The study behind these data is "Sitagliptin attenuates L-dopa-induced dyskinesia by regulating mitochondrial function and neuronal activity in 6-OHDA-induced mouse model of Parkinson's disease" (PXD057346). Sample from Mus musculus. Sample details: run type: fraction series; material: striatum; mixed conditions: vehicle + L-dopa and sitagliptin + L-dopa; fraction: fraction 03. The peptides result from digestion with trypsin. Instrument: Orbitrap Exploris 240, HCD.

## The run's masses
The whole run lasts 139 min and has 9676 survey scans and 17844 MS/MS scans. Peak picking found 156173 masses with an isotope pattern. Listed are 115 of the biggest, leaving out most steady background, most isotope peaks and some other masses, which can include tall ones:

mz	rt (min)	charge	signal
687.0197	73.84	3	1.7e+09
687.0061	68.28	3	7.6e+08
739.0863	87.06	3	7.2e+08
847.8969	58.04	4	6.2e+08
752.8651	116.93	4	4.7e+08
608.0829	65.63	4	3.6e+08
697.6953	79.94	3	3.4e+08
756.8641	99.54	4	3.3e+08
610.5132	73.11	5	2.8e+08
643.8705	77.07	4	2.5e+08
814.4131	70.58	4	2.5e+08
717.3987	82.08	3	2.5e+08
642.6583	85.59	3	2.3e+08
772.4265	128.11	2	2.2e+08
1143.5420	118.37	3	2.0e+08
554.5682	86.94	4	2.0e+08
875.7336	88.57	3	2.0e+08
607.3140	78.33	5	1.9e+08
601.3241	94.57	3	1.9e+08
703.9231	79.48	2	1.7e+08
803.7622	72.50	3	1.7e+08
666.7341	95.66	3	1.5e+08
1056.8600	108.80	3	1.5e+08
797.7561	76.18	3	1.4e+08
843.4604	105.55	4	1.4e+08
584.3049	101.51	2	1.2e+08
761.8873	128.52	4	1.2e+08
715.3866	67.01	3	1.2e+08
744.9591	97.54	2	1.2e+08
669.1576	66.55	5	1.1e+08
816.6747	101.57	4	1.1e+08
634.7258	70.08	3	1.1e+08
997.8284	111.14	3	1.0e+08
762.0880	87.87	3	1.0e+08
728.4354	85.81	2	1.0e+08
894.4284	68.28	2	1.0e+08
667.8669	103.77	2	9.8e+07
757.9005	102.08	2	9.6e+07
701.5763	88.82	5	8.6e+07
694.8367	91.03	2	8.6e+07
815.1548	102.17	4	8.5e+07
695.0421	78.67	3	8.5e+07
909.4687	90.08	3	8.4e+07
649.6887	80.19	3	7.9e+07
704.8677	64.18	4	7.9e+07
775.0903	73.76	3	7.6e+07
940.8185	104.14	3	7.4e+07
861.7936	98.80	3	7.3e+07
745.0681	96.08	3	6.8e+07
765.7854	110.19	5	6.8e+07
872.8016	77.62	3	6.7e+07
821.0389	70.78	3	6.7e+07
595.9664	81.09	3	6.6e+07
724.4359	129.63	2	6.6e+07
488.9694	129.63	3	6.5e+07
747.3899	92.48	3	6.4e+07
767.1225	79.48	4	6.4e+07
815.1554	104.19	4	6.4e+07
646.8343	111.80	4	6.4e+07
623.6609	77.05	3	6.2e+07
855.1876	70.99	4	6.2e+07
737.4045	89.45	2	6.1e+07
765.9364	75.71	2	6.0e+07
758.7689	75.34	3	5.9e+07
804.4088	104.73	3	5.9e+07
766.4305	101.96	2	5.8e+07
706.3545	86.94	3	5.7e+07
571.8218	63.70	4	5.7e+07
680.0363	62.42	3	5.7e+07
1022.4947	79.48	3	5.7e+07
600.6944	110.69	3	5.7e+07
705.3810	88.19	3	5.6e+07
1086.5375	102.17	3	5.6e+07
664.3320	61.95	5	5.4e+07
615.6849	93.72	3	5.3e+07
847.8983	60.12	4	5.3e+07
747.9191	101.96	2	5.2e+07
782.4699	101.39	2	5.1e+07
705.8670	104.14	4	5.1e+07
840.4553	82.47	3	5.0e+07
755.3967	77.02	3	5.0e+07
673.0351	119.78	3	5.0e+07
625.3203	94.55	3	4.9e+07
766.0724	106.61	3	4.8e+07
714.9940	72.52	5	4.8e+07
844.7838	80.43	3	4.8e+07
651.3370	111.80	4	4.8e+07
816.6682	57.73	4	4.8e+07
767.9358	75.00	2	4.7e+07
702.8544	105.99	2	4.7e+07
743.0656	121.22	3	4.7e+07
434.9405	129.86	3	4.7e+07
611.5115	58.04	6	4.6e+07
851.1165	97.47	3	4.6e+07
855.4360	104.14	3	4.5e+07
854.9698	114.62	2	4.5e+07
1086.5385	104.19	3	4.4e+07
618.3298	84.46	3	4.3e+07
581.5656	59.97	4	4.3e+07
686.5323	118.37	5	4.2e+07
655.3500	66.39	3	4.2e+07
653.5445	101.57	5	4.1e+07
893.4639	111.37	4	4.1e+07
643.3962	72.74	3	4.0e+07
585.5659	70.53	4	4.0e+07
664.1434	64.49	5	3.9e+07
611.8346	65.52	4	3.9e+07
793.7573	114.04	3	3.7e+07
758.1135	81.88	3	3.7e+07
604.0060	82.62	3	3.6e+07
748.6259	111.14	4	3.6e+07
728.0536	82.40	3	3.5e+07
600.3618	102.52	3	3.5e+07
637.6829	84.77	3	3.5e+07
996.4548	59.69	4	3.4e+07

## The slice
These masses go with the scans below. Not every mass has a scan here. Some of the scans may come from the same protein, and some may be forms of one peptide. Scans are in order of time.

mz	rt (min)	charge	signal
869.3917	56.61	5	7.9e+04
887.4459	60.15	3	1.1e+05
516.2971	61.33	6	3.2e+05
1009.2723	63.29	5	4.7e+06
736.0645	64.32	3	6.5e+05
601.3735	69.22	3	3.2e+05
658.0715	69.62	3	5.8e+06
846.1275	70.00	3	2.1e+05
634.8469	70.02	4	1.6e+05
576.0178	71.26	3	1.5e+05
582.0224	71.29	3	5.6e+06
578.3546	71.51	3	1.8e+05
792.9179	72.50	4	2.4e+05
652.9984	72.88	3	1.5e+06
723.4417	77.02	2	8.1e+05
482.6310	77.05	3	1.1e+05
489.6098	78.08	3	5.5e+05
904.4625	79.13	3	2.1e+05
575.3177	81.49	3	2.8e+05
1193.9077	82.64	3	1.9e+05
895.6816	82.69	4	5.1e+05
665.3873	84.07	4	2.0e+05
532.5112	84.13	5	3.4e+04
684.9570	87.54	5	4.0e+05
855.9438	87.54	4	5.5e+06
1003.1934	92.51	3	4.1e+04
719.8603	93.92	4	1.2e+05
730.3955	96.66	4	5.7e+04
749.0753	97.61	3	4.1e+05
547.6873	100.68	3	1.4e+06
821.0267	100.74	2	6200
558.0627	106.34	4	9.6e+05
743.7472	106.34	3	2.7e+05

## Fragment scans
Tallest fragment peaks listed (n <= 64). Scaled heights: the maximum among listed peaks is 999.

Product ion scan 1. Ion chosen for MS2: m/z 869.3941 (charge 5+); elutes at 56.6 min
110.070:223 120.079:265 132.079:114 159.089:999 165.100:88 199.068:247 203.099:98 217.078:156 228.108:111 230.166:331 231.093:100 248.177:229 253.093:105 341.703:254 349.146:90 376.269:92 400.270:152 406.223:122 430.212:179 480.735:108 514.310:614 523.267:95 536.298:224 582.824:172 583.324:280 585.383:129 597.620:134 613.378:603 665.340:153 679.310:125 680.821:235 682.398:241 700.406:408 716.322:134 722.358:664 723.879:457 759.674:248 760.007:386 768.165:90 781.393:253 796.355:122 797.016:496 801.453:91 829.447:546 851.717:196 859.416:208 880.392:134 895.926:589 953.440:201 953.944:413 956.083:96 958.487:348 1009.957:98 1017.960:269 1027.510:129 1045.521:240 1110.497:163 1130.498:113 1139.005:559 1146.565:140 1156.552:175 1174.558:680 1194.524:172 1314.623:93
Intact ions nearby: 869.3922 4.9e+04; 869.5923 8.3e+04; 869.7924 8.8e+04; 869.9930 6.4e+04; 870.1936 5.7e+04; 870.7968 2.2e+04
Sequence: (tmt)-AVNVSEESEWTENSFQGGQEDGGDDK(tmt)ETHGEC(cam)K(tmt)
Probability correct: 0.99
Source protein: Protein phosphatase 1E (Ppm1e, Q80TL0)
Fragment ions:
m/z 110.070: Imm-H
m/z 120.079: Imm-F
m/z 159.089: Imm-W
m/z 199.068: SE-H2O internal
m/z 203.099: TE-CO internal
m/z 217.078: SE internal
m/z 230.166: tag ion
m/z 231.093: TE internal
m/z 349.146: NSF internal
m/z 376.269: y1
m/z 400.270: b2
m/z 430.212: y5(2+)
m/z 480.735: y6(2+)
m/z 514.310: b3
m/z 536.298: y2
m/z 585.383: a4
m/z 597.620: y12(3+)
m/z 613.378: b4
m/z 665.340: y3
m/z 682.398: b5-H2O
m/z 700.406: b5
m/z 722.358: y4
m/z 723.879: y8(2+)
m/z 759.674: y17(3+)
m/z 760.007: y17(3+) M+1
m/z 781.393: y9(2+)
m/z 801.453: a6
m/z 829.447: b6
m/z 859.416: y5
m/z 880.392: y20(3+)
m/z 895.926: y12(2+)
m/z 953.440: y13(2+)
m/z 953.944: y13(2+) M+1
m/z 958.487: b7
m/z 1017.960: y14(2+)
m/z 1027.510: b8-H2O
m/z 1045.521: b8
m/z 1110.497: y16(2+)
m/z 1130.498: y17-NH3(2+)
m/z 1139.005: y17(2+)
m/z 1146.565: a9
m/z 1156.552: b9-H2O
m/z 1174.558: b9
m/z 1194.524: y18-NH3(2+)

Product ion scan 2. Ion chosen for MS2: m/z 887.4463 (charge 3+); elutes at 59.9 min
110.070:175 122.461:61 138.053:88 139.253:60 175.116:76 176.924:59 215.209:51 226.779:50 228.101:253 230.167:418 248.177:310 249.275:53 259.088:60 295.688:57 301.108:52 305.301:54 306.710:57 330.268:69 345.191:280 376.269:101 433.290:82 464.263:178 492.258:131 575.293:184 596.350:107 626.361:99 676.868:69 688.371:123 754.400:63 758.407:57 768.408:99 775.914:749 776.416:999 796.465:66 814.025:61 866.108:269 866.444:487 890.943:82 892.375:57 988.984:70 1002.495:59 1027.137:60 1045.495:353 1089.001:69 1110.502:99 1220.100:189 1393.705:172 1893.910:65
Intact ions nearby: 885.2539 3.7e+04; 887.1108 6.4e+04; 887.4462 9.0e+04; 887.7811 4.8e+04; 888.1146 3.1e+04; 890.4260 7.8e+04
Sequence: (tmt)-DFM(ox)IQGGDPTGTGRGGASIYGK(tmt) with an M+1 precursor
Probability correct: 0.90
Source protein: Peptidyl-prolyl cis-trans isomerase-like 1 (Ppil1, Q9D0W5)
Fragment ions:
m/z 230.167: tag ion
m/z 345.191: b1
m/z 376.269: y1
m/z 433.290: y2
m/z 464.263: a2
m/z 492.258: b2
m/z 575.293: b3-CH4SO
m/z 596.350: y3
m/z 676.868: y12(2+)
m/z 688.371: b4-CH4SO
m/z 775.914: y14(2+)
m/z 776.416: y14(2+) M+1
m/z 796.465: y5
m/z 1002.495: y19-NH3(2+)
m/z 1045.495: b8-CH4SO

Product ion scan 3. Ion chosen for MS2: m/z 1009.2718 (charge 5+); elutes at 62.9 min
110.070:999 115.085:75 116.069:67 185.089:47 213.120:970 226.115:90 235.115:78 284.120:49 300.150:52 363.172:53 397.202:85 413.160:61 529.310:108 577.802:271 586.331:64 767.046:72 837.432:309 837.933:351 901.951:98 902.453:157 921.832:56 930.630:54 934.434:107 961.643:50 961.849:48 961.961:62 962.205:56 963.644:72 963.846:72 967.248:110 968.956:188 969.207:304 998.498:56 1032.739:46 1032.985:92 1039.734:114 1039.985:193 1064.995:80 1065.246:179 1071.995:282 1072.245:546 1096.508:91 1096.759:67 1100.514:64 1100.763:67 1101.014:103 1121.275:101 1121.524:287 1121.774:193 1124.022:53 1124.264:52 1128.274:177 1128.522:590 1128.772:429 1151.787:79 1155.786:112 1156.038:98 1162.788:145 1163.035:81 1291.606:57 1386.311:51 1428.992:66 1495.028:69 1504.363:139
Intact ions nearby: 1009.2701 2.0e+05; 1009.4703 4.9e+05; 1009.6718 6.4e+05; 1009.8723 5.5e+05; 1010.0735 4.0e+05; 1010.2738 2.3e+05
Sequence: no reliable match

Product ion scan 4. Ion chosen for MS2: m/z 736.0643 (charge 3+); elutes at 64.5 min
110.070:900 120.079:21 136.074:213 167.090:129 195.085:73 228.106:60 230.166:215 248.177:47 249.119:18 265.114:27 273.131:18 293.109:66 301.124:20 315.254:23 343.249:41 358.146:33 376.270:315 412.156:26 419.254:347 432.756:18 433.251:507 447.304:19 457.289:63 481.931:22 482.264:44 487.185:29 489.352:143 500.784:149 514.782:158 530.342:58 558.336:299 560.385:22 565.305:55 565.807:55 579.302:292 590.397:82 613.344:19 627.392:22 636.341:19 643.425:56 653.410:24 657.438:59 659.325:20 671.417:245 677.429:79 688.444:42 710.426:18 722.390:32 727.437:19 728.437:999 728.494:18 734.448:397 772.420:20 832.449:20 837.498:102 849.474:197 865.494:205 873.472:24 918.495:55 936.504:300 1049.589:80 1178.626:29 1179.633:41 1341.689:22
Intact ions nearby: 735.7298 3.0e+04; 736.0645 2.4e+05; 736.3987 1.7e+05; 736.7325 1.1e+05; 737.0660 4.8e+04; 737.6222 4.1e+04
Sequence: (tmt)-LNTIGHYEISN(deam)GSTIK(tmt)
Probability correct: 0.99
Source protein: Plexin-C1 (Plxnc1, Q9QZC2)
Fragment ions:
m/z 110.070: Imm-H
m/z 136.074: Imm-Y
m/z 167.090: GH-CO internal
m/z 195.085: GH internal
m/z 230.166: tag ion
m/z 265.114: YE-CO internal
m/z 273.131: HY-CO internal
m/z 293.109: YE internal
m/z 301.124: HY internal
m/z 315.254: a1
m/z 343.249: b1
m/z 358.146: GHY internal
m/z 376.270: y1
m/z 433.251: b6(2+)
m/z 457.289: b2
m/z 487.185: GHYE internal
m/z 489.352: y2
m/z 514.782: b7(2+)
m/z 530.342: a3
m/z 558.336: b3
m/z 579.302: b8(2+)
m/z 590.397: y3
m/z 643.425: a4
m/z 653.410: b4-H2O
m/z 671.417: b4
m/z 677.429: y4
m/z 710.426: b5-H2O
m/z 728.437: b5
m/z 734.448: y5
m/z 832.449: y6-NH3
m/z 837.498: a6
m/z 849.474: y6
m/z 865.494: b6
m/z 918.495: y7-H2O
m/z 936.504: y7
m/z 1049.589: y8
m/z 1178.626: y9
m/z 1179.633: y9 M+1
m/z 1341.689: y10

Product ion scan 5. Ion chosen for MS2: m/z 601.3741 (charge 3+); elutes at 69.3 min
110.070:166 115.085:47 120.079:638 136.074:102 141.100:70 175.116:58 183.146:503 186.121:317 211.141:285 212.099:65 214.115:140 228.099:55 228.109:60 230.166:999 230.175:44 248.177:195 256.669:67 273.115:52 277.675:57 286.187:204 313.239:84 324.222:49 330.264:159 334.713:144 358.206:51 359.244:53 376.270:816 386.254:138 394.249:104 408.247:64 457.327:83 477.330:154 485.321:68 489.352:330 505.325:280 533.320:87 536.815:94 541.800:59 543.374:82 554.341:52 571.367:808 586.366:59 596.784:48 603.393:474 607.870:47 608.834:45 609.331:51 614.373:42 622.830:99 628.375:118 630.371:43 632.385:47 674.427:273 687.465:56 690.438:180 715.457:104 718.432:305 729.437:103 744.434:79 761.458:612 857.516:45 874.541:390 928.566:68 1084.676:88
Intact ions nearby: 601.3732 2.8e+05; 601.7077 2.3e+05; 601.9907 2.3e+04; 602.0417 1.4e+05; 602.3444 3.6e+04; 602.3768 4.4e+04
Sequence: NVK(tmt)FPILSANIK(tmt)
Probability correct: 0.99
Source protein: 5'-nucleotidase (Nt5e, Q61503)
Fragment ions:
m/z 120.079: Imm-F
m/z 183.146: PI-CO internal
m/z 186.121: a2
m/z 211.141: PI internal
m/z 214.115: b2
m/z 230.166: tag ion
m/z 273.115: SAN internal
m/z 277.675: b3-NH3(2+)
m/z 286.187: b3(2+)
m/z 324.222: PIL internal
m/z 358.206: FPI internal
m/z 359.244: y1-NH3
m/z 376.270: y1
m/z 408.247: b5(2+)
m/z 457.327: VK(tmt) internal
m/z 477.330: K(tmt)F-CO internal
m/z 489.352: y2
m/z 505.325: K(tmt)F internal
m/z 543.374: a3
m/z 554.341: b3-NH3
m/z 571.367: b3
m/z 586.366: y3-NH3
m/z 603.393: y3
m/z 674.427: y4
m/z 690.438: a4
m/z 715.457: K(tmt)FPI internal
m/z 718.432: b4
m/z 744.434: y5-NH3
m/z 761.458: y5
m/z 857.516: y6-NH3
m/z 874.541: y6
m/z 928.566: b6
m/z 1084.676: y8

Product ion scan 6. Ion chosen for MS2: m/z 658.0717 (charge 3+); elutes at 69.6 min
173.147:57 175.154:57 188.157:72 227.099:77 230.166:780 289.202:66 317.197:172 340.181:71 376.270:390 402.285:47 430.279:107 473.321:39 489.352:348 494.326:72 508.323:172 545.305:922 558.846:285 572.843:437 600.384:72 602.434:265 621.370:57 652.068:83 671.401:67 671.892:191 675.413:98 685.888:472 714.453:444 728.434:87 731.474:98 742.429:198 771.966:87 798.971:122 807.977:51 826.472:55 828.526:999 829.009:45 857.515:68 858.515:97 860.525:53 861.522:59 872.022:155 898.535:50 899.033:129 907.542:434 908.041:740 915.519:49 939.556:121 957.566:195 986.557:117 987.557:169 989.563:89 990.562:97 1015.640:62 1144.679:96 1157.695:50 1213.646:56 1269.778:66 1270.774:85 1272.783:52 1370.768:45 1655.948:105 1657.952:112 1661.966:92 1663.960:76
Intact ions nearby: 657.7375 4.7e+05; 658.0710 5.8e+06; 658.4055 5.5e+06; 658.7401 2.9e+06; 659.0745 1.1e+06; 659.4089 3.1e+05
Sequence: (tmt)-SLDIK(tmt)EPEILK(tmt)
Probability correct: 0.99
Source protein: Testis-expressed protein 2 (Tex2, Q6ZPJ0)
Fragment ions:
m/z 227.099: EP internal
m/z 230.166: tag ion
m/z 289.202: a1
m/z 317.197: b1
m/z 340.181: PEI internal
m/z 376.270: y1
m/z 402.285: a2
m/z 430.279: b2
m/z 489.352: y2
m/z 508.323: b5(2+)
m/z 545.305: b3
m/z 572.843: b6(2+)
m/z 600.384: IK(tmt)E internal
m/z 602.434: y3
m/z 621.370: b7(2+)
m/z 652.068: p-H2O(3+)
m/z 685.888: b8(2+)
m/z 714.453: y8(2+)
m/z 731.474: y4
m/z 742.429: b9(2+)
m/z 771.966: y9(2+)
m/z 798.971: b10(2+)
m/z 828.526: y5
m/z 939.556: y6-H2O
m/z 957.566: y6
m/z 1015.640: b5
m/z 1144.679: b6
m/z 1370.768: b8

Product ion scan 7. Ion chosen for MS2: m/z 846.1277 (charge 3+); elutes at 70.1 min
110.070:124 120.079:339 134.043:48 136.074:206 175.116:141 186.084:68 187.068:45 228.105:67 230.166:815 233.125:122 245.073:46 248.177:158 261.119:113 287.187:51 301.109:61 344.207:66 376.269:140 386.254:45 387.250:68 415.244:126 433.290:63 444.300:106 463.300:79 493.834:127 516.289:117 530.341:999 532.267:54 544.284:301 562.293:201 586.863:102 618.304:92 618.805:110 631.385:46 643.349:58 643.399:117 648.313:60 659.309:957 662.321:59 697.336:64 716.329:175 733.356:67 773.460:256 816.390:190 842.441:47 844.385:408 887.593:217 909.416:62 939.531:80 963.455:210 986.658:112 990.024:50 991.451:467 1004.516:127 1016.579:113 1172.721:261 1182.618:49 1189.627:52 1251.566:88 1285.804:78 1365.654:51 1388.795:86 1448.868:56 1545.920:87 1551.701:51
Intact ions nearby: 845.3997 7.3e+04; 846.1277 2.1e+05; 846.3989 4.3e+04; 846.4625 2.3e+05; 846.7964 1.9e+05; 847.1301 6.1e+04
Sequence: (tmt)-GGAEN(deam)GQFPYLGEVK(tmt)PGK(tmt)
Probability correct: 0.99
Source protein: Membrane-associated guanylate kinase, WW and PDZ domain-containing protein 2 (Magi2, Q9WVQ1)
Fragment ions:
m/z 120.079: Imm-F
m/z 136.074: Imm-Y
m/z 186.084: GQ internal
m/z 187.068: GE internal
m/z 230.166: tag ion
m/z 233.125: PY-CO internal
m/z 245.073: EN(deam) internal
m/z 261.119: PY internal
m/z 287.187: b1
m/z 301.109: N(deam)GQ internal
m/z 344.207: b2
m/z 376.269: y1
m/z 387.250: a3
m/z 415.244: b3
m/z 433.290: y2
m/z 444.300: y4(2+)
m/z 493.834: y5(2+)
m/z 516.289: a4
m/z 530.341: y3
m/z 544.284: b4
m/z 586.863: y7(2+)
m/z 643.399: y8(2+)
m/z 659.309: b5
m/z 716.329: b6
m/z 773.460: y10(2+)
m/z 816.390: a7
m/z 844.385: b7
m/z 887.593: y4
m/z 939.531: y13(2+)
m/z 963.455: a8
m/z 986.658: y5
m/z 991.451: b8
m/z 1172.721: y7
m/z 1251.566: b10
m/z 1285.804: y8
m/z 1448.868: y9
m/z 1545.920: y10

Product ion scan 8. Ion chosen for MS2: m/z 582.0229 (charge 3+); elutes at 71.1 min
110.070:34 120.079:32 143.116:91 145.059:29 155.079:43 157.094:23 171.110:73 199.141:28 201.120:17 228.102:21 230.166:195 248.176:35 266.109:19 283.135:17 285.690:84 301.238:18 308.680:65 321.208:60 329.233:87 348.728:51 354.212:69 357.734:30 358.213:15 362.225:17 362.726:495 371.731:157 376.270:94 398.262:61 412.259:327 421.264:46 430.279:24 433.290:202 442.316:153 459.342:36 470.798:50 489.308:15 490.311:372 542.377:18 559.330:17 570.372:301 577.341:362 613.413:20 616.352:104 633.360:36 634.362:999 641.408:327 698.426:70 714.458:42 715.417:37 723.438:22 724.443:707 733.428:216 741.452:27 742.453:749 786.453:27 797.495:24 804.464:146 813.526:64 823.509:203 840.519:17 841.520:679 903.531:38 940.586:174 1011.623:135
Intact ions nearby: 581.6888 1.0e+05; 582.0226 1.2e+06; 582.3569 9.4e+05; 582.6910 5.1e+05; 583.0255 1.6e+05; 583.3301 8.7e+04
Sequence: (tmt)-VLQATVVAVGSGGK(tmt)
Probability correct: 0.99
Source protein: 10 kDa heat shock protein, mitochondrial (Hspe1, Q64433)
Fragment ions:
m/z 143.116: VA-CO internal
m/z 145.059: GS internal
m/z 157.094: VG internal
m/z 171.110: VA internal
m/z 199.141: VV internal
m/z 201.120: TV internal
m/z 230.166: tag ion
m/z 301.238: a1
m/z 308.680: y5-H2O(2+)
m/z 329.233: b1
m/z 358.213: y6-H2O(2+)
m/z 376.270: y1
m/z 433.290: y2
m/z 442.316: b2
m/z 490.311: y3
m/z 542.377: a3
m/z 559.330: y4-H2O
m/z 570.372: b3
m/z 577.341: y4
m/z 613.413: a4
m/z 616.352: y5-H2O
m/z 634.362: y5
m/z 641.408: b4
m/z 714.458: a5
m/z 715.417: y6-H2O
m/z 724.443: b5-H2O
m/z 733.428: y6
m/z 742.453: b5
m/z 786.453: y7-H2O
m/z 804.464: y7
m/z 813.526: a6
m/z 823.509: b6-H2O
m/z 841.520: b6
m/z 903.531: y8
m/z 940.586: b7
m/z 1011.623: b8

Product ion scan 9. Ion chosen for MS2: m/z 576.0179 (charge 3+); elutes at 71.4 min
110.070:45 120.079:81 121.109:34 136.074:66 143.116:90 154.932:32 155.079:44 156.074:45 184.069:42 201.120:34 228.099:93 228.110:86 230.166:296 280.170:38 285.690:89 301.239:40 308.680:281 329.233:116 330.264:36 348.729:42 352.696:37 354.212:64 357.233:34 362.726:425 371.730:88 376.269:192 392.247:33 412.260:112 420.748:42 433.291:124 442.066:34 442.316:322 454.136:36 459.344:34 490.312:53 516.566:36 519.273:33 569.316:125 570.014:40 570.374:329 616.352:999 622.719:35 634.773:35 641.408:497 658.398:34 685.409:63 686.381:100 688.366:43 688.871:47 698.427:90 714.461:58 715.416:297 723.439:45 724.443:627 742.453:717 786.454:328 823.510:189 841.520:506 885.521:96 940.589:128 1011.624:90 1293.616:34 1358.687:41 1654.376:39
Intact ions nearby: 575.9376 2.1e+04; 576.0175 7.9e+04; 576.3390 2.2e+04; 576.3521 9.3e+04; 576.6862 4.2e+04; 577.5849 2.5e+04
Against scan 8, the neutral mass is about 18.01 Da lighter. Recurring here: that scan's b4, b5, b6, b7, b8, y1, y2 and y3. Moved by the same mass: that scan's y5 to 616.352, y6 to 715.416, y7 to 786.454, y8 to 885.521.
Sequence: (tmt)-VLQATVVAVGS(-h2o)GGK(tmt)
Probability correct: 0.90
Source protein: 10 kDa heat shock protein, mitochondrial (Hspe1, Q64433)
Fragment ions:
m/z 184.069: GS(-h2o)G internal
m/z 201.120: TV internal
m/z 230.166: tag ion
m/z 280.170: y4(2+)
m/z 301.239: a1
m/z 308.680: y5(2+)
m/z 329.233: b1
m/z 376.269: y1
m/z 433.291: y2
m/z 442.316: b2
m/z 490.312: y3
m/z 570.014: p-H2O(3+)
m/z 570.374: b3
m/z 616.352: y5
m/z 641.408: b4
m/z 714.461: a5
m/z 715.416: y6
m/z 724.443: b5-H2O
m/z 742.453: b5
m/z 786.454: y7
m/z 823.510: b6-H2O
m/z 841.520: b6
m/z 885.521: y8
m/z 940.589: b7
m/z 1011.624: b8

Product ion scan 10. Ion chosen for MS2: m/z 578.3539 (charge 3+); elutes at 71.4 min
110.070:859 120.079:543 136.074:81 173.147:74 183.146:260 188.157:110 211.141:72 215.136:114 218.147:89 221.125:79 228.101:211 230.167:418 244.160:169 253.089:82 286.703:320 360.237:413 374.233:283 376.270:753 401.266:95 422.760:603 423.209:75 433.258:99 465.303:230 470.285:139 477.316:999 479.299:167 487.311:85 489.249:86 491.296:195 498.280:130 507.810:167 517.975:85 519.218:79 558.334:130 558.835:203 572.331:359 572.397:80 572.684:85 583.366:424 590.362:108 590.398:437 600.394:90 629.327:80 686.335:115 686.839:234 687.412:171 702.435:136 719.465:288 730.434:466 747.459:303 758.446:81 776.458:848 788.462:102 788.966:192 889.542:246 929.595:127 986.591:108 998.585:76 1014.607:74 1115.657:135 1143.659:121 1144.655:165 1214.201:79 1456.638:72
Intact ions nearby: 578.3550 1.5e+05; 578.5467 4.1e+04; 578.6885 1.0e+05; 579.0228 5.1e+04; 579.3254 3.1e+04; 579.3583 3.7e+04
Sequence: (tmt)-RTIFPLGELTK(tmt)
Probability correct: 0.99
Source protein: Mitochondrial tRNA-specific 2-thiouridylase 1 (Trmu, Q9DAT5)
Fragment ions:
m/z 120.079: Imm-F
m/z 183.146: PL-CO internal
m/z 211.141: PL internal
m/z 215.136: TI internal
m/z 230.167: tag ion
m/z 244.160: b2(2+)
m/z 374.233: b4(2+)
m/z 376.270: y1
m/z 422.760: b5(2+)
m/z 470.285: b2-NH3
m/z 477.316: y2
m/z 479.299: b6(2+)
m/z 487.311: b2
m/z 507.810: b7(2+)
m/z 558.334: y8-H2O(2+)
m/z 572.331: b8(2+)
m/z 572.397: a3
m/z 572.684: p-NH3(3+)
m/z 583.366: b3-NH3
m/z 590.398: y3
m/z 600.394: b3
m/z 719.465: a4
m/z 730.434: b4-NH3
m/z 747.459: b4
m/z 758.446: y5-H2O
m/z 776.458: y5
m/z 889.542: y6
m/z 986.591: y7
m/z 1014.607: b7
m/z 1115.657: y8-H2O
m/z 1143.659: b8
m/z 1144.655: b8 M+1

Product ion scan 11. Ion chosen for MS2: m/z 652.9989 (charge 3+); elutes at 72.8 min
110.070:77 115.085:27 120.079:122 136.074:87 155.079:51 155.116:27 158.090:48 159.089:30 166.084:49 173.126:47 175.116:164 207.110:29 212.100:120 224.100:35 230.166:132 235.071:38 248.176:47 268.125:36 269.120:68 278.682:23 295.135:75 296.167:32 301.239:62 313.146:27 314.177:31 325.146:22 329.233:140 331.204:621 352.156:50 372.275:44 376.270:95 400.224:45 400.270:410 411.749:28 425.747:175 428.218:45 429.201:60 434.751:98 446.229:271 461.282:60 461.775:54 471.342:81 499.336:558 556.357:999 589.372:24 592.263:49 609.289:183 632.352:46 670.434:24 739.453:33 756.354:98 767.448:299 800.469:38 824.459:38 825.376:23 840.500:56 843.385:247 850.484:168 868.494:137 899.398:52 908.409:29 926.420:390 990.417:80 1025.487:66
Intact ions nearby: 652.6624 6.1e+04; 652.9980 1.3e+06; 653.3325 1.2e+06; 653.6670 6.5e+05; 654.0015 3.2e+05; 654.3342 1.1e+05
Sequence: not identified

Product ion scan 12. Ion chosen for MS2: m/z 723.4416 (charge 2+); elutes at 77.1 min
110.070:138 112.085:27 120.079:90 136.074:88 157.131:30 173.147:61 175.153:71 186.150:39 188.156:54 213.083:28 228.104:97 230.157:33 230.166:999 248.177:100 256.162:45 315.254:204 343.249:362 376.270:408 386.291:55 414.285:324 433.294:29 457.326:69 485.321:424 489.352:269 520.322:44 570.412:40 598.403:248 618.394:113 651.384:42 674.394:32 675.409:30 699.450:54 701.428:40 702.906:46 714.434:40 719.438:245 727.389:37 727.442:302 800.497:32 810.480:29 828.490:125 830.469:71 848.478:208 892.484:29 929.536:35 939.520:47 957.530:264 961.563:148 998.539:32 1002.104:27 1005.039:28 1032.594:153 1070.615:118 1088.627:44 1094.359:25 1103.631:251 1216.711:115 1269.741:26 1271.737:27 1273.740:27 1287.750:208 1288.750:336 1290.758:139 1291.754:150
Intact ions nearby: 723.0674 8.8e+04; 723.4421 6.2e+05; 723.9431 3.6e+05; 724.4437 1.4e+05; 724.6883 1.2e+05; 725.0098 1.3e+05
Sequence: (tmt)-LAALETELK(tmt)
Probability correct: 0.99
Source protein: Protein FAM184B (Fam184b, Q0KK56)
Fragment ions:
m/z 230.166: tag ion
m/z 256.162: AAL internal
m/z 315.254: a1
m/z 343.249: b1
m/z 376.270: y1
m/z 386.291: a2
m/z 414.285: b2
m/z 457.326: a3
m/z 485.321: b3
m/z 489.352: y2
m/z 570.412: a4
m/z 598.403: b4
m/z 618.394: y3
m/z 699.450: a5
m/z 701.428: y4-H2O
m/z 714.434: p-H2O(2+)
m/z 719.438: y4
m/z 727.442: b5
m/z 800.497: a6
m/z 810.480: b6-H2O
m/z 828.490: b6
m/z 830.469: y5-H2O
m/z 848.478: y5
m/z 929.536: a7
m/z 939.520: b7-H2O
m/z 957.530: b7
m/z 961.563: y6
m/z 1032.594: y7
m/z 1070.615: b8
m/z 1103.631: y8

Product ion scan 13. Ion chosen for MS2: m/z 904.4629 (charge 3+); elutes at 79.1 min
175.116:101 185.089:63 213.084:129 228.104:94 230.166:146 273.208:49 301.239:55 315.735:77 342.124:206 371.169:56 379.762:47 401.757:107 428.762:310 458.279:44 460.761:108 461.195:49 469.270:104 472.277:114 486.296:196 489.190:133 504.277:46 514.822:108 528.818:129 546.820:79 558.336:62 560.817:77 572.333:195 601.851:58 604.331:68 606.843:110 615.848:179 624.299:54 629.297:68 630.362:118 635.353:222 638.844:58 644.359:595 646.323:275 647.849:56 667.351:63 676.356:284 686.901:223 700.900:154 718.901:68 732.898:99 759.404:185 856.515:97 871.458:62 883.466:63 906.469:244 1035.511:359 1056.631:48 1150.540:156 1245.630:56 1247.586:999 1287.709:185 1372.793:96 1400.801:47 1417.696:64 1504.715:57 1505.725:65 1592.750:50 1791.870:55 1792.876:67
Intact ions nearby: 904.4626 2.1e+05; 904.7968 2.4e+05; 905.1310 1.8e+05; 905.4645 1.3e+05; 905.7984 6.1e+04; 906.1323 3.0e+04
Sequence: (tmt)-AK(tmt)M(ox)DSLSSGIPDEFIC(cam)PITR
Probability correct: 0.99
Source protein: WD repeat, SAM and U-box domain-containing protein 1 (Wdsub1, Q9D0I6)
Fragment ions:
m/z 175.116: y1
m/z 185.089: PD-CO internal
m/z 213.084: PD internal
m/z 230.166: tag ion
m/z 273.208: a1
m/z 342.124: PDE internal
m/z 371.169: IC(cam)P internal
m/z 460.761: b4(2+)
m/z 469.270: y4-NH3
m/z 486.296: y4
m/z 489.190: PDEF internal
m/z 504.277: b5(2+)
m/z 560.817: b6(2+)
m/z 604.331: b7(2+)
m/z 624.299: y10(2+)
m/z 629.297: y5-NH3
m/z 638.844: b8-H2O(2+)
m/z 646.323: y5
m/z 647.849: b8(2+)
m/z 667.351: b9-H2O(2+)
m/z 676.356: b9(2+)
m/z 732.898: b10(2+)
m/z 759.404: y6
m/z 856.515: b4-CH4SO
m/z 906.469: y7
m/z 1035.511: y8
m/z 1056.631: b6-CH4SO
m/z 1150.540: y9
m/z 1247.586: y10
m/z 1287.709: b9-CH4SO
m/z 1400.801: b10-CH4SO
m/z 1417.696: y12
m/z 1504.715: y13
m/z 1505.725: y13 M+1
m/z 1791.870: y16
m/z 1792.876: y16 M+1

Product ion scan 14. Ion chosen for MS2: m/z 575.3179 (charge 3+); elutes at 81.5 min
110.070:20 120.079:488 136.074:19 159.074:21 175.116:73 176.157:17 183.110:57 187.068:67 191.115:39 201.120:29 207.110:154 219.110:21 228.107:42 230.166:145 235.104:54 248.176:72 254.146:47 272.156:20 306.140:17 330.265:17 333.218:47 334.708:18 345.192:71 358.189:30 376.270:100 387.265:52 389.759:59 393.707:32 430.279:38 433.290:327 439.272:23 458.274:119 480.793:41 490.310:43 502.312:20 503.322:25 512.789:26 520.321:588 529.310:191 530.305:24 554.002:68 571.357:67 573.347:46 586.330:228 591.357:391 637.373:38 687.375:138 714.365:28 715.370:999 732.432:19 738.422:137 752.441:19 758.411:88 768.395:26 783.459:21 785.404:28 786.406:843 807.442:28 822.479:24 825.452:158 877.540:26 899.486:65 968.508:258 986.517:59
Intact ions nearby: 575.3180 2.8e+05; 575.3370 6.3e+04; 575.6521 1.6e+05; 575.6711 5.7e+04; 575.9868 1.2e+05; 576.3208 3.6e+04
Sequence: (tmt)-DIAGEAISFASGK(tmt)
Probability correct: 0.99
Source protein: 3222402P14Rik protein (Ppp2r3a, B2RXC8)
Fragment ions:
m/z 120.079: Imm-F
m/z 159.074: AS internal
m/z 183.110: IS-H2O internal
m/z 187.068: GE internal
m/z 191.115: FA-CO internal
m/z 201.120: IS internal
m/z 207.110: SF-CO internal
m/z 219.110: FA internal
m/z 230.166: tag ion
m/z 235.104: SF internal
m/z 254.146: AIS-H2O internal
m/z 272.156: AIS internal
m/z 306.140: SFA internal
m/z 345.192: b1
m/z 376.270: y1
m/z 430.279: a2
m/z 433.290: y2
m/z 458.274: b2
m/z 502.312: y3-H2O
m/z 520.321: y3
m/z 529.310: b3
m/z 573.347: y4-H2O
m/z 586.330: b4
m/z 591.357: y4
m/z 687.375: a5
m/z 715.370: b5
m/z 738.422: y5
m/z 758.411: a6
m/z 768.395: b6-H2O
m/z 786.406: b6
m/z 807.442: y6-H2O
m/z 825.452: y6
m/z 899.486: b7
m/z 968.508: b8-H2O
m/z 986.517: b8

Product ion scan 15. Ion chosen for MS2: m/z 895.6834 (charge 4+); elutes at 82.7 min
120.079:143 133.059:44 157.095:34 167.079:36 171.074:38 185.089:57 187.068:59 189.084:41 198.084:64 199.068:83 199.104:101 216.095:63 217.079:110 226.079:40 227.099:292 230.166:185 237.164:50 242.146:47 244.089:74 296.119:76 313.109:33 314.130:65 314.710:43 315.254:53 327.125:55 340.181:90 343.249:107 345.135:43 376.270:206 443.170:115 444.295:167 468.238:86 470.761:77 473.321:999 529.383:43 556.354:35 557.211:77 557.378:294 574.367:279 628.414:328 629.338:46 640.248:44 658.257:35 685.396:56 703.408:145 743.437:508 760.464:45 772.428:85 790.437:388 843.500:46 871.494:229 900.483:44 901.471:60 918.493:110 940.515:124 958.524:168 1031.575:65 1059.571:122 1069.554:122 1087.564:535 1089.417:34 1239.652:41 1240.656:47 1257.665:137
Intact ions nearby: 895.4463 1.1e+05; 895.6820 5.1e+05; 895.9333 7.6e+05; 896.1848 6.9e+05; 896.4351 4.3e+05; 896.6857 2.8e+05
Sequence: (tmt)-ITIADQSEPSEENTSTENFPELQSETPK(tmt)
Probability correct: 0.99
Source protein: DNA-directed RNA polymerase II subunit GRINL1A (Polr2m, Q6P6I6)
Fragment ions:
m/z 120.079: Imm-F
m/z 157.095: PS-CO internal
m/z 167.079: PS-H2O internal
m/z 171.074: TS-H2O internal
m/z 185.089: PS internal
m/z 187.068: AD internal
m/z 189.084: TS internal
m/z 198.084: QS-H2O internal
m/z 199.068: SE-H2O internal
m/z 199.104: TP internal
m/z 216.095: QS internal
m/z 217.079: SE internal
m/z 227.099: EP internal
m/z 230.166: tag ion
m/z 237.164: y2(2+)
m/z 242.146: LQ internal
m/z 244.089: DQ internal
m/z 296.119: SEP-H2O internal
m/z 314.130: SEP internal
m/z 315.254: a1
m/z 327.125: QSE-H2O internal
m/z 340.181: PEL internal
m/z 343.249: b1
m/z 345.135: QSE internal
m/z 376.270: y1
m/z 443.170: EPSE internal
m/z 444.295: b2
m/z 468.238: PELQ internal
m/z 473.321: y2
m/z 529.383: a3
m/z 556.354: y3-H2O
m/z 557.211: PSEEN internal
m/z 557.378: b3
m/z 574.367: y3
m/z 628.414: b4
m/z 629.338: y9(2+)
m/z 658.257: PSEENT internal
m/z 685.396: y4-H2O
m/z 703.408: y4
m/z 743.437: b5
m/z 772.428: y5-H2O
m/z 790.437: y5
m/z 843.500: a6
m/z 871.494: b6
m/z 900.483: y6-H2O
m/z 901.471: y6-NH3
m/z 918.493: y6
m/z 940.515: b7-H2O
m/z 958.524: b7
m/z 1031.575: y7
m/z 1059.571: a8
m/z 1069.554: b8-H2O
m/z 1087.564: b8
m/z 1239.652: y9-H2O
m/z 1240.656: y9-H2O M+1
m/z 1257.665: y9

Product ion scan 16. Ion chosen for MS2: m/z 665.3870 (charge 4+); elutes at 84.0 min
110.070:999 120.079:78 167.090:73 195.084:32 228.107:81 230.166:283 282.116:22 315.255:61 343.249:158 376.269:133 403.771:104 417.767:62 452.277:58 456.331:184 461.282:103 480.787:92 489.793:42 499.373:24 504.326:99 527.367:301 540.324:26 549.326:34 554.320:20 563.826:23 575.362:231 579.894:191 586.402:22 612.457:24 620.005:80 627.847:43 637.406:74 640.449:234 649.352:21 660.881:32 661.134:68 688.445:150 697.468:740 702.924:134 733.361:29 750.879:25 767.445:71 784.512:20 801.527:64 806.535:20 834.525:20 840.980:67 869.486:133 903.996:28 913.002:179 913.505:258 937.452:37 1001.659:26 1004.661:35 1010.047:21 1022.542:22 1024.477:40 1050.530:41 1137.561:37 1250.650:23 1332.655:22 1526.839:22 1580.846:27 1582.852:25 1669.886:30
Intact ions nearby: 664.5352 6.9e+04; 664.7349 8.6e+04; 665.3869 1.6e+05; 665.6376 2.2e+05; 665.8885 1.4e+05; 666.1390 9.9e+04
Sequence: (tmt)-IIALGHSGFEMDK(tmt)LIAQK(tmt)
Probability correct: 0.99
Source protein: 5'-nucleotidase (Nt5e, Q61503)
Fragment ions:
m/z 110.070: Imm-H
m/z 120.079: Imm-F
m/z 167.090: GH-CO internal
m/z 195.084: GH internal
m/z 230.166: tag ion
m/z 282.116: GHS internal
m/z 315.255: a1
m/z 343.249: b1
m/z 376.269: y1
m/z 417.767: b6(2+)
m/z 452.277: b7-H2O(2+)
m/z 456.331: b2
m/z 461.282: b7(2+)
m/z 480.787: b8-H2O(2+)
m/z 489.793: b8(2+)
m/z 499.373: a3
m/z 504.326: y2
m/z 527.367: b3
m/z 554.320: b9-H2O(2+)
m/z 575.362: y3
m/z 579.894: y6(2+)
m/z 612.457: a4
m/z 620.005: b13(3+)
m/z 627.847: b10(2+)
m/z 637.406: y7(2+)
m/z 640.449: b4
m/z 660.881: p-H2O(4+)
m/z 661.134: p-NH3(4+)
m/z 688.445: y4
m/z 697.468: b5
m/z 702.924: y8(2+)
m/z 733.361: EMDK(tmt) internal
m/z 750.879: b12(2+)
m/z 767.445: y9(2+)
m/z 801.527: y5
m/z 806.535: a6
m/z 834.525: b6
m/z 840.980: y10(2+)
m/z 869.486: y11(2+)
m/z 903.996: y12-H2O(2+)
m/z 913.002: y12(2+)
m/z 913.505: y12(2+) M+1
m/z 1010.047: y14(2+)

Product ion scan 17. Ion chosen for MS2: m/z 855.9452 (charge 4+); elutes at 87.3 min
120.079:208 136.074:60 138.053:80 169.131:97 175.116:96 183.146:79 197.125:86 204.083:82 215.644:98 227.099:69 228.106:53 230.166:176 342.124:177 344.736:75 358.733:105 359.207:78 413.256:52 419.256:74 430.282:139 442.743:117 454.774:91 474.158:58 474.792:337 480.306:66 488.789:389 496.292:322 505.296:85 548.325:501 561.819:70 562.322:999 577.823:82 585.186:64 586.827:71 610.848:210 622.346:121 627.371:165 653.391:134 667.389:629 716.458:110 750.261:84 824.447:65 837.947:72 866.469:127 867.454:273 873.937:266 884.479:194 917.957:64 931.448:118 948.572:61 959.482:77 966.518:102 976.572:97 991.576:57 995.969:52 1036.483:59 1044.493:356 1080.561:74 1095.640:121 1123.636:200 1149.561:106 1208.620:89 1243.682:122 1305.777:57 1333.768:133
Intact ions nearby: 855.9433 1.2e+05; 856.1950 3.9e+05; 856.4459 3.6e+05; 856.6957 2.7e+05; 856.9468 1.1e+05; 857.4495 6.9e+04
Sequence: (tmt)-EK(tmt)PYFPIPEDC(cam)TFIQNVPLEDRVR
Probability correct: 0.99
Source protein: Heterogeneous nuclear ribonucleoprotein U (Hnrnpu, Q8VEK3)
Fragment ions:
m/z 120.079: Imm-F
m/z 136.074: Imm-Y
m/z 169.131: VP-CO internal
m/z 175.116: y1
m/z 197.125: VP internal
m/z 215.644: y3(2+)
m/z 227.099: PE internal
m/z 230.166: tag ion
m/z 342.124: PED internal
m/z 358.733: b2(2+)
m/z 359.207: b1
m/z 413.256: y3-NH3
m/z 430.282: y3
m/z 442.743: y7(2+)
m/z 488.789: b4(2+)
m/z 562.322: b5(2+)
m/z 610.848: b6(2+)
m/z 667.389: b7(2+)
m/z 716.458: b2
m/z 750.261: PEDC(cam)TF internal
m/z 837.947: b10(2+)
m/z 866.469: y7-H2O
m/z 867.454: y7-NH3
m/z 873.937: y14(2+)
m/z 884.479: y7
m/z 917.957: b11(2+)
m/z 931.448: y15(2+)
m/z 948.572: a4
m/z 959.482: b12-H2O(2+)
m/z 966.518: y8-NH3
m/z 976.572: b4
m/z 995.969: y16(2+)
m/z 1044.493: y17(2+)
m/z 1080.561: y9-NH3
m/z 1095.640: a5
m/z 1123.636: b5
m/z 1149.561: y19(2+)
m/z 1208.620: y10-NH3
m/z 1305.777: a7
m/z 1333.768: b7

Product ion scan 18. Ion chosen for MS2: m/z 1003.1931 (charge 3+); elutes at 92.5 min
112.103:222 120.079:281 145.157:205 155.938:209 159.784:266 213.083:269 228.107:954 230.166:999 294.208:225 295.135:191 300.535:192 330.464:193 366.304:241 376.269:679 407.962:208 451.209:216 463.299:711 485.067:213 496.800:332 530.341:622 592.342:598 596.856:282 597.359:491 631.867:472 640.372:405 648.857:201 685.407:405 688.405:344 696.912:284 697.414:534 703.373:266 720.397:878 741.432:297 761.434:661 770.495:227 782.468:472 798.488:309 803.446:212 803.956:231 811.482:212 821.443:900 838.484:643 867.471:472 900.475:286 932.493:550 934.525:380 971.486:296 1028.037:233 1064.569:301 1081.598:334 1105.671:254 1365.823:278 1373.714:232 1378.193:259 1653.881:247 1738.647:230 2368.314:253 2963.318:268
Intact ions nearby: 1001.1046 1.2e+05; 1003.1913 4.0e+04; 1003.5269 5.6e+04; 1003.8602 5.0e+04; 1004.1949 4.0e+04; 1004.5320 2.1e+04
Sequence: (tmt)-AIRDLPPLSSLEM(ox)EEFLTQESK(tmt)
Probability correct: 0.99
Source protein: Plexin-C1 (Plxnc1, Q9QZC2)
Fragment ions:
m/z 120.079: Imm-F
m/z 230.166: tag ion
m/z 376.269: y1
m/z 463.299: y2
m/z 496.800: b7(2+)
m/z 592.342: y3
m/z 596.856: b9(2+)
m/z 640.372: b10(2+)
m/z 685.407: b4
m/z 688.405: b11-NH3(2+)
m/z 696.912: b11(2+)
m/z 703.373: y4-NH3
m/z 720.397: y4
m/z 761.434: b12(2+)
m/z 770.495: a5
m/z 798.488: b5
m/z 821.443: y5
m/z 934.525: y6
m/z 1064.569: y7-NH3
m/z 1081.598: y7
m/z 1105.671: b8

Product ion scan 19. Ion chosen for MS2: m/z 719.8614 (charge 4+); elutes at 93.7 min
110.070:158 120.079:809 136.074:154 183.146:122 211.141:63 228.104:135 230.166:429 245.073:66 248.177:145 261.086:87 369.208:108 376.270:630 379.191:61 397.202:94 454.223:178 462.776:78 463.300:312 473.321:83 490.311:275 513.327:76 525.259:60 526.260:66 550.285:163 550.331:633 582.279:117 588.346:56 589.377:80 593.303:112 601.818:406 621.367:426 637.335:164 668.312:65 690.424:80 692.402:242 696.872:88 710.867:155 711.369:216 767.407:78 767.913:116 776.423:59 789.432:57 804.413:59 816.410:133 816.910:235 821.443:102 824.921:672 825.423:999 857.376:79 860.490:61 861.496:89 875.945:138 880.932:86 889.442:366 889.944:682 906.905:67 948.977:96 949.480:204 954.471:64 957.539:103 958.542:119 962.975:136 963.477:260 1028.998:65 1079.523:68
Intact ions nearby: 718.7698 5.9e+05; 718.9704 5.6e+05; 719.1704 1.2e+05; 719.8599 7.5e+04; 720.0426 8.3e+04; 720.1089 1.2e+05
Sequence: (tmt)-RVRGPEYDAFLDEFMEAASSK(tmt)
Probability correct: 0.99
Source protein: NADP-dependent malic enzyme (Me1, P06801)
Fragment ions:
m/z 120.079: Imm-F
m/z 136.074: Imm-Y
m/z 230.166: tag ion
m/z 245.073: DE internal
m/z 261.086: ME internal
m/z 376.270: y1
m/z 462.776: b6(2+)
m/z 463.300: y2
m/z 550.331: y3
m/z 593.303: b13(3+)
m/z 601.818: b8(2+)
m/z 621.367: y4
m/z 637.335: b9(2+)
m/z 692.402: y5
m/z 710.867: b10(2+)
m/z 711.369: b10(2+) M+1
m/z 767.407: b11(2+)
m/z 767.913: b11(2+) M+1
m/z 804.413: y6-NH3
m/z 816.410: b12-NH3(2+)
m/z 816.910: b12-NH3(2+) M+1
m/z 821.443: y6
m/z 824.921: b12(2+)
m/z 825.423: b12(2+) M+1
m/z 880.932: b13-NH3(2+)
m/z 889.442: b13(2+)
m/z 889.944: b13(2+) M+1
m/z 954.471: b14-NH3(2+)
m/z 962.975: b14(2+)
m/z 963.477: b14(2+) M+1

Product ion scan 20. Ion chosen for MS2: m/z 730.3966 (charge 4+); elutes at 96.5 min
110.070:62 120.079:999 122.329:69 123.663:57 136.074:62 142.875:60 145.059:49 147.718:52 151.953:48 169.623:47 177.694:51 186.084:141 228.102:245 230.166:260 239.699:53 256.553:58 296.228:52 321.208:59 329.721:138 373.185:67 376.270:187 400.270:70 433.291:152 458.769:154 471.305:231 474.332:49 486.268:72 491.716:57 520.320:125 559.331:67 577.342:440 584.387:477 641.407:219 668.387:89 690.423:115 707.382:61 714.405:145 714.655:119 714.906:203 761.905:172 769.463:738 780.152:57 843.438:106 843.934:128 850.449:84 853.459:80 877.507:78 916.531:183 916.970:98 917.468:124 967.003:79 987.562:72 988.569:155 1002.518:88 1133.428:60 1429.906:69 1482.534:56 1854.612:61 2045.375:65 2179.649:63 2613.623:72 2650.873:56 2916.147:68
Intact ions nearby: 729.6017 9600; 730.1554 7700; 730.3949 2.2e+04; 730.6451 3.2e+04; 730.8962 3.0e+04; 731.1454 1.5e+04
Sequence: (tmt)-GLALGQFAVFYK(tmt)GEEC(cam)LGSGK(tmt)
Probability correct: 0.99
Source protein: Mitochondrial tRNA-specific 2-thiouridylase 1 (Trmu, Q9DAT5)
Fragment ions:
m/z 120.079: Imm-F
m/z 136.074: Imm-Y
m/z 145.059: GS internal
m/z 186.084: GQ internal
m/z 230.166: tag ion
m/z 376.270: y1
m/z 400.270: b2
m/z 433.291: y2
m/z 471.305: b3
m/z 520.320: y3
m/z 559.331: y4-H2O
m/z 577.342: y4
m/z 584.387: b4
m/z 641.407: b5
m/z 668.387: FYK(tmt) internal
m/z 690.423: y5
m/z 707.382: YK(tmt)GE internal
m/z 761.905: y10(2+)
m/z 769.463: b6
m/z 843.438: y11(2+)
m/z 843.934: y11(2+) M+1
m/z 850.449: y6
m/z 877.507: b12(2+)
m/z 916.531: b7
m/z 916.970: y12(2+)
m/z 917.468: y12(2+) M+1
m/z 987.562: b8

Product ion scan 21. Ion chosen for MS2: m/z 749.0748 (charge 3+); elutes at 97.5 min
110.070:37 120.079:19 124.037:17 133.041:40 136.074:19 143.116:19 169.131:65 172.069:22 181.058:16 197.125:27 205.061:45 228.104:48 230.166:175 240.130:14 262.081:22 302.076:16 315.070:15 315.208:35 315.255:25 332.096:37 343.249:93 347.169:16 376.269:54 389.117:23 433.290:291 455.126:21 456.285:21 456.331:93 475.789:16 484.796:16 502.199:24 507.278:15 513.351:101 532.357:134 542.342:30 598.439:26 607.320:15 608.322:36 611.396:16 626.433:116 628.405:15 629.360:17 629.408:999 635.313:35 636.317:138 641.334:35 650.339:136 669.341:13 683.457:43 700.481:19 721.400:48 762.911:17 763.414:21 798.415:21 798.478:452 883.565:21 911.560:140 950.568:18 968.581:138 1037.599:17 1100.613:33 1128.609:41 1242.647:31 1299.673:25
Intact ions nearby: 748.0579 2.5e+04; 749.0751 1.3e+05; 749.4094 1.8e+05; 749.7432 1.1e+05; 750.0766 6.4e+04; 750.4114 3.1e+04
Sequence: (tmt)-ILGLGDLGC(cam)NGM(ox)GIPVGK(tmt)
Probability correct: 0.99
Source protein: NADP-dependent malic enzyme (Me1, P06801)
Fragment ions:
m/z 133.041: Imm-C(cam)
m/z 169.131: PV-CO internal
m/z 172.069: NG internal
m/z 197.125: PV internal
m/z 205.061: GM(ox) internal
m/z 230.166: tag ion
m/z 262.081: GM(ox)G internal
m/z 315.208: y4(2+)
m/z 315.255: a1
m/z 332.096: GC(cam)N internal
m/z 343.249: b1
m/z 376.269: y1
m/z 389.117: GC(cam)NG internal
m/z 433.290: y2
m/z 456.331: b2
m/z 513.351: b3
m/z 532.357: y3
m/z 598.439: a4
m/z 611.396: y4-H2O
m/z 626.433: b4
m/z 629.408: y4
m/z 683.457: b5
m/z 798.478: b6
m/z 883.565: a7
m/z 911.560: b7
m/z 950.568: b8-H2O
m/z 968.581: b8
m/z 1100.613: a9
m/z 1128.609: b9
m/z 1242.647: b10
m/z 1299.673: b11

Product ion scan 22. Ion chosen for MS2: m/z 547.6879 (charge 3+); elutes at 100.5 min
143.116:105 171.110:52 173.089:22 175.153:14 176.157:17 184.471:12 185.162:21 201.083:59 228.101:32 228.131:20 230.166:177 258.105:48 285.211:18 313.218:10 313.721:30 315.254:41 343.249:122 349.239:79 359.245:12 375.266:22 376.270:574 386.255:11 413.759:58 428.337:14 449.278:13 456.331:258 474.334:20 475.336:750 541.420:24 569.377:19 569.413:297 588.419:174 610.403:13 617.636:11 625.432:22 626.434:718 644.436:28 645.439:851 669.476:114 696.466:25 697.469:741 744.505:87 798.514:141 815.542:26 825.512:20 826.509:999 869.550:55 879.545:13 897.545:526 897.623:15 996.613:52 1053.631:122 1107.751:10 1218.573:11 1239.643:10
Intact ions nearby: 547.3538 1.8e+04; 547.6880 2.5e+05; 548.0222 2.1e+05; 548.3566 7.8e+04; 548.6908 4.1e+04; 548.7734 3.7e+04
Sequence: (tmt)-LLLGAEAVGLVK(tmt)
Probability correct: 0.99
Source protein: Anoctamin-10 (Ano10, Q8BH79)
Fragment ions:
m/z 143.116: LG-CO internal
m/z 171.110: LG internal
m/z 173.089: AE-CO internal
m/z 201.083: AE internal
m/z 228.131: AVG internal
m/z 230.166: tag ion
m/z 258.105: GAE internal
m/z 315.254: a1
m/z 343.249: b1
m/z 359.245: y1-NH3
m/z 376.270: y1
m/z 428.337: a2
m/z 456.331: b2
m/z 475.336: y2
m/z 541.420: a3
m/z 569.413: b3
m/z 588.419: y3
m/z 626.434: b4
m/z 645.439: y4
m/z 669.476: a5
m/z 697.469: b5
m/z 744.505: y5
m/z 798.514: y6-NH3
m/z 815.542: y6
m/z 826.509: b6
m/z 869.550: a7
m/z 897.545: b7
m/z 996.613: b8
m/z 1053.631: b9

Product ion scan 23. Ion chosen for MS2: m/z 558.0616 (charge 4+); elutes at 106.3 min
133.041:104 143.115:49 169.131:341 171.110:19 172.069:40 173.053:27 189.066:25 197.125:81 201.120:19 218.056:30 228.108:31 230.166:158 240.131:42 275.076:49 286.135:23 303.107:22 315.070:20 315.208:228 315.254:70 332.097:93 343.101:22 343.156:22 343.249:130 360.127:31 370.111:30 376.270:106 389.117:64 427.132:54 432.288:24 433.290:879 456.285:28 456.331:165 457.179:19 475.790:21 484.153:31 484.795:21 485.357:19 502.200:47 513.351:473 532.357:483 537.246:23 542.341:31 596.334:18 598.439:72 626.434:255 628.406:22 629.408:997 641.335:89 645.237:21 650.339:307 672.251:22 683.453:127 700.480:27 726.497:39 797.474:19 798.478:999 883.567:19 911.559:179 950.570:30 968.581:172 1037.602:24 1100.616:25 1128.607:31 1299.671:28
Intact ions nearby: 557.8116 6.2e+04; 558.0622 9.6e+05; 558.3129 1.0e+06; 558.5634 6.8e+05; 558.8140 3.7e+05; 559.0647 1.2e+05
Against scan 21, this peptide measures about 15.99 Da lighter. Recurring here: scan 21's b8, b9, b11, y1, y2, y3, y4 and y4(2+).
Sequence: (tmt)-ILGLGDLGC(cam)NGMGIPVGK(tmt)
Probability correct: 0.99
Source protein: NADP-dependent malic enzyme (Me1, P06801)
Fragment ions:
m/z 133.041: Imm-C(cam)
m/z 143.115: LG-CO internal
m/z 169.131: PV-CO internal
m/z 171.110: LG internal
m/z 172.069: NG internal
m/z 173.053: GD internal
m/z 189.066: GM internal
m/z 197.125: PV internal
m/z 218.056: GC(cam) internal
m/z 230.166: tag ion
m/z 275.076: C(cam)N internal
m/z 286.135: LGD internal
m/z 303.107: NGM internal
m/z 315.208: y4(2+)
m/z 315.254: a1
m/z 332.097: GC(cam)N internal
m/z 343.156: GLGD internal
m/z 343.249: b1
m/z 360.127: NGMG internal
m/z 376.270: y1
m/z 389.117: GC(cam)NG internal
m/z 433.290: y2
m/z 456.331: b2
m/z 485.357: a3
m/z 513.351: b3
m/z 532.357: y3
m/z 598.439: a4
m/z 626.434: b4
m/z 629.408: y4
m/z 683.453: b5
m/z 798.478: b6
m/z 883.567: a7
m/z 911.559: b7
m/z 950.570: b8-H2O
m/z 968.581: b8
m/z 1100.616: a9
m/z 1128.607: b9
m/z 1299.671: b11

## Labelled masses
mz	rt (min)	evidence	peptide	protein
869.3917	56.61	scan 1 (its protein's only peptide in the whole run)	(tmt)-AVNVSEESEWTENSFQGGQEDGGDDK(tmt)ETHGEC(cam)K(tmt)	Ppm1e (rests on one peptide)
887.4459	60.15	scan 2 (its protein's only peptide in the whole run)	(tmt)-DFM(ox)IQGGDPTGTGRGGASIYGK(tmt) with an M+1 precursor	Ppil1 (rests on one peptide)
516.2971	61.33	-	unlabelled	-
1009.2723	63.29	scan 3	unlabelled	-
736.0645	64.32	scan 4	(tmt)-LNTIGHYEISN(deam)GSTIK(tmt)	Plxnc1
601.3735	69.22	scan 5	NVK(tmt)FPILSANIK(tmt)	Nt5e
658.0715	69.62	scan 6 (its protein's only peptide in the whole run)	(tmt)-SLDIK(tmt)EPEILK(tmt)	Tex2 (rests on one peptide)
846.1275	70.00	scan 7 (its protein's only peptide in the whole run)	(tmt)-GGAEN(deam)GQFPYLGEVK(tmt)PGK(tmt)	Magi2 (rests on one peptide)
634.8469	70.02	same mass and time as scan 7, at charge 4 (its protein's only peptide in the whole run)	(tmt)-GGAEN(deam)GQFPYLGEVK(tmt)PGK(tmt)	Magi2 (rests on one peptide)
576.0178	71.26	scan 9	(tmt)-VLQATVVAVGS(-h2o)GGK(tmt)	Hspe1
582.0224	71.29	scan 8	(tmt)-VLQATVVAVGSGGK(tmt)	Hspe1
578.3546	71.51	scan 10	(tmt)-RTIFPLGELTK(tmt)	Trmu
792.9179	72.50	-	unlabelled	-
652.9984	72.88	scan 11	unlabelled	-
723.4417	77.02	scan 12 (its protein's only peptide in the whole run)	(tmt)-LAALETELK(tmt)	Fam184b (rests on one peptide)
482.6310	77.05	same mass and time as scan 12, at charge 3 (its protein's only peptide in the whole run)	(tmt)-LAALETELK(tmt)	Fam184b (rests on one peptide)
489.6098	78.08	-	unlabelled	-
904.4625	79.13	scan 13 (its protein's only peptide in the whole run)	(tmt)-AK(tmt)M(ox)DSLSSGIPDEFIC(cam)PITR	Wdsub1 (rests on one peptide)
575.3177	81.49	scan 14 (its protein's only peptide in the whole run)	(tmt)-DIAGEAISFASGK(tmt)	Ppp2r3a (rests on one peptide)
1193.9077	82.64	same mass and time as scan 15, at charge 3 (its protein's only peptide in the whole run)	(tmt)-ITIADQSEPSEENTSTENFPELQSETPK(tmt)	Polr2m (rests on one peptide)
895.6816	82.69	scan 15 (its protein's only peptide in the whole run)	(tmt)-ITIADQSEPSEENTSTENFPELQSETPK(tmt)	Polr2m (rests on one peptide)
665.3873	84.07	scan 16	(tmt)-IIALGHSGFEMDK(tmt)LIAQK(tmt)	Nt5e
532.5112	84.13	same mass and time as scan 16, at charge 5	(tmt)-IIALGHSGFEMDK(tmt)LIAQK(tmt)	Nt5e
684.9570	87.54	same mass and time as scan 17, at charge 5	(tmt)-EK(tmt)PYFPIPEDC(cam)TFIQNVPLEDRVR	Hnrnpu
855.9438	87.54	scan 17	(tmt)-EK(tmt)PYFPIPEDC(cam)TFIQNVPLEDRVR	Hnrnpu
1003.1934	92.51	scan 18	(tmt)-AIRDLPPLSSLEM(ox)EEFLTQESK(tmt)	Plxnc1
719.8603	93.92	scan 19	(tmt)-RVRGPEYDAFLDEFMEAASSK(tmt)	Me1
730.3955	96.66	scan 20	(tmt)-GLALGQFAVFYK(tmt)GEEC(cam)LGSGK(tmt)	Trmu
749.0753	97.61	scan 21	(tmt)-ILGLGDLGC(cam)NGM(ox)GIPVGK(tmt)	Me1
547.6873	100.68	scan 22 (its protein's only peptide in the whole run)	(tmt)-LLLGAEAVGLVK(tmt)	Ano10 (rests on one peptide)
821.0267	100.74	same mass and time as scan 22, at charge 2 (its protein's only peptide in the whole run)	(tmt)-LLLGAEAVGLVK(tmt)	Ano10 (rests on one peptide)
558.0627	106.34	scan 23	(tmt)-ILGLGDLGC(cam)NGMGIPVGK(tmt)	Me1
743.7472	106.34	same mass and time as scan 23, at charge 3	(tmt)-ILGLGDLGC(cam)NGMGIPVGK(tmt)	Me1

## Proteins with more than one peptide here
- Scans 4 and 18: 2 peptides of Plexin-C1 (Plxnc1, Q9QZC2). These scans cover residues 1292-1307 and 1494-1515 of its 1574 residues.
- Scans 5 and 16: 2 peptides of 5'-nucleotidase (Nt5e, Q61503). These scans cover residues 136-147 and 217-234 of its 576 residues.
- Scans 10 and 20: 2 peptides of Mitochondrial tRNA-specific 2-thiouridylase 1 (Trmu, Q9DAT5). These scans cover residues 187-197 and 362-382 of its 417 residues.
- Scans 19, 21 and 23: 2 peptides of NADP-dependent malic enzyme (Me1, P06801). These scans cover residues 156-173 and 215-235 of its 572 residues.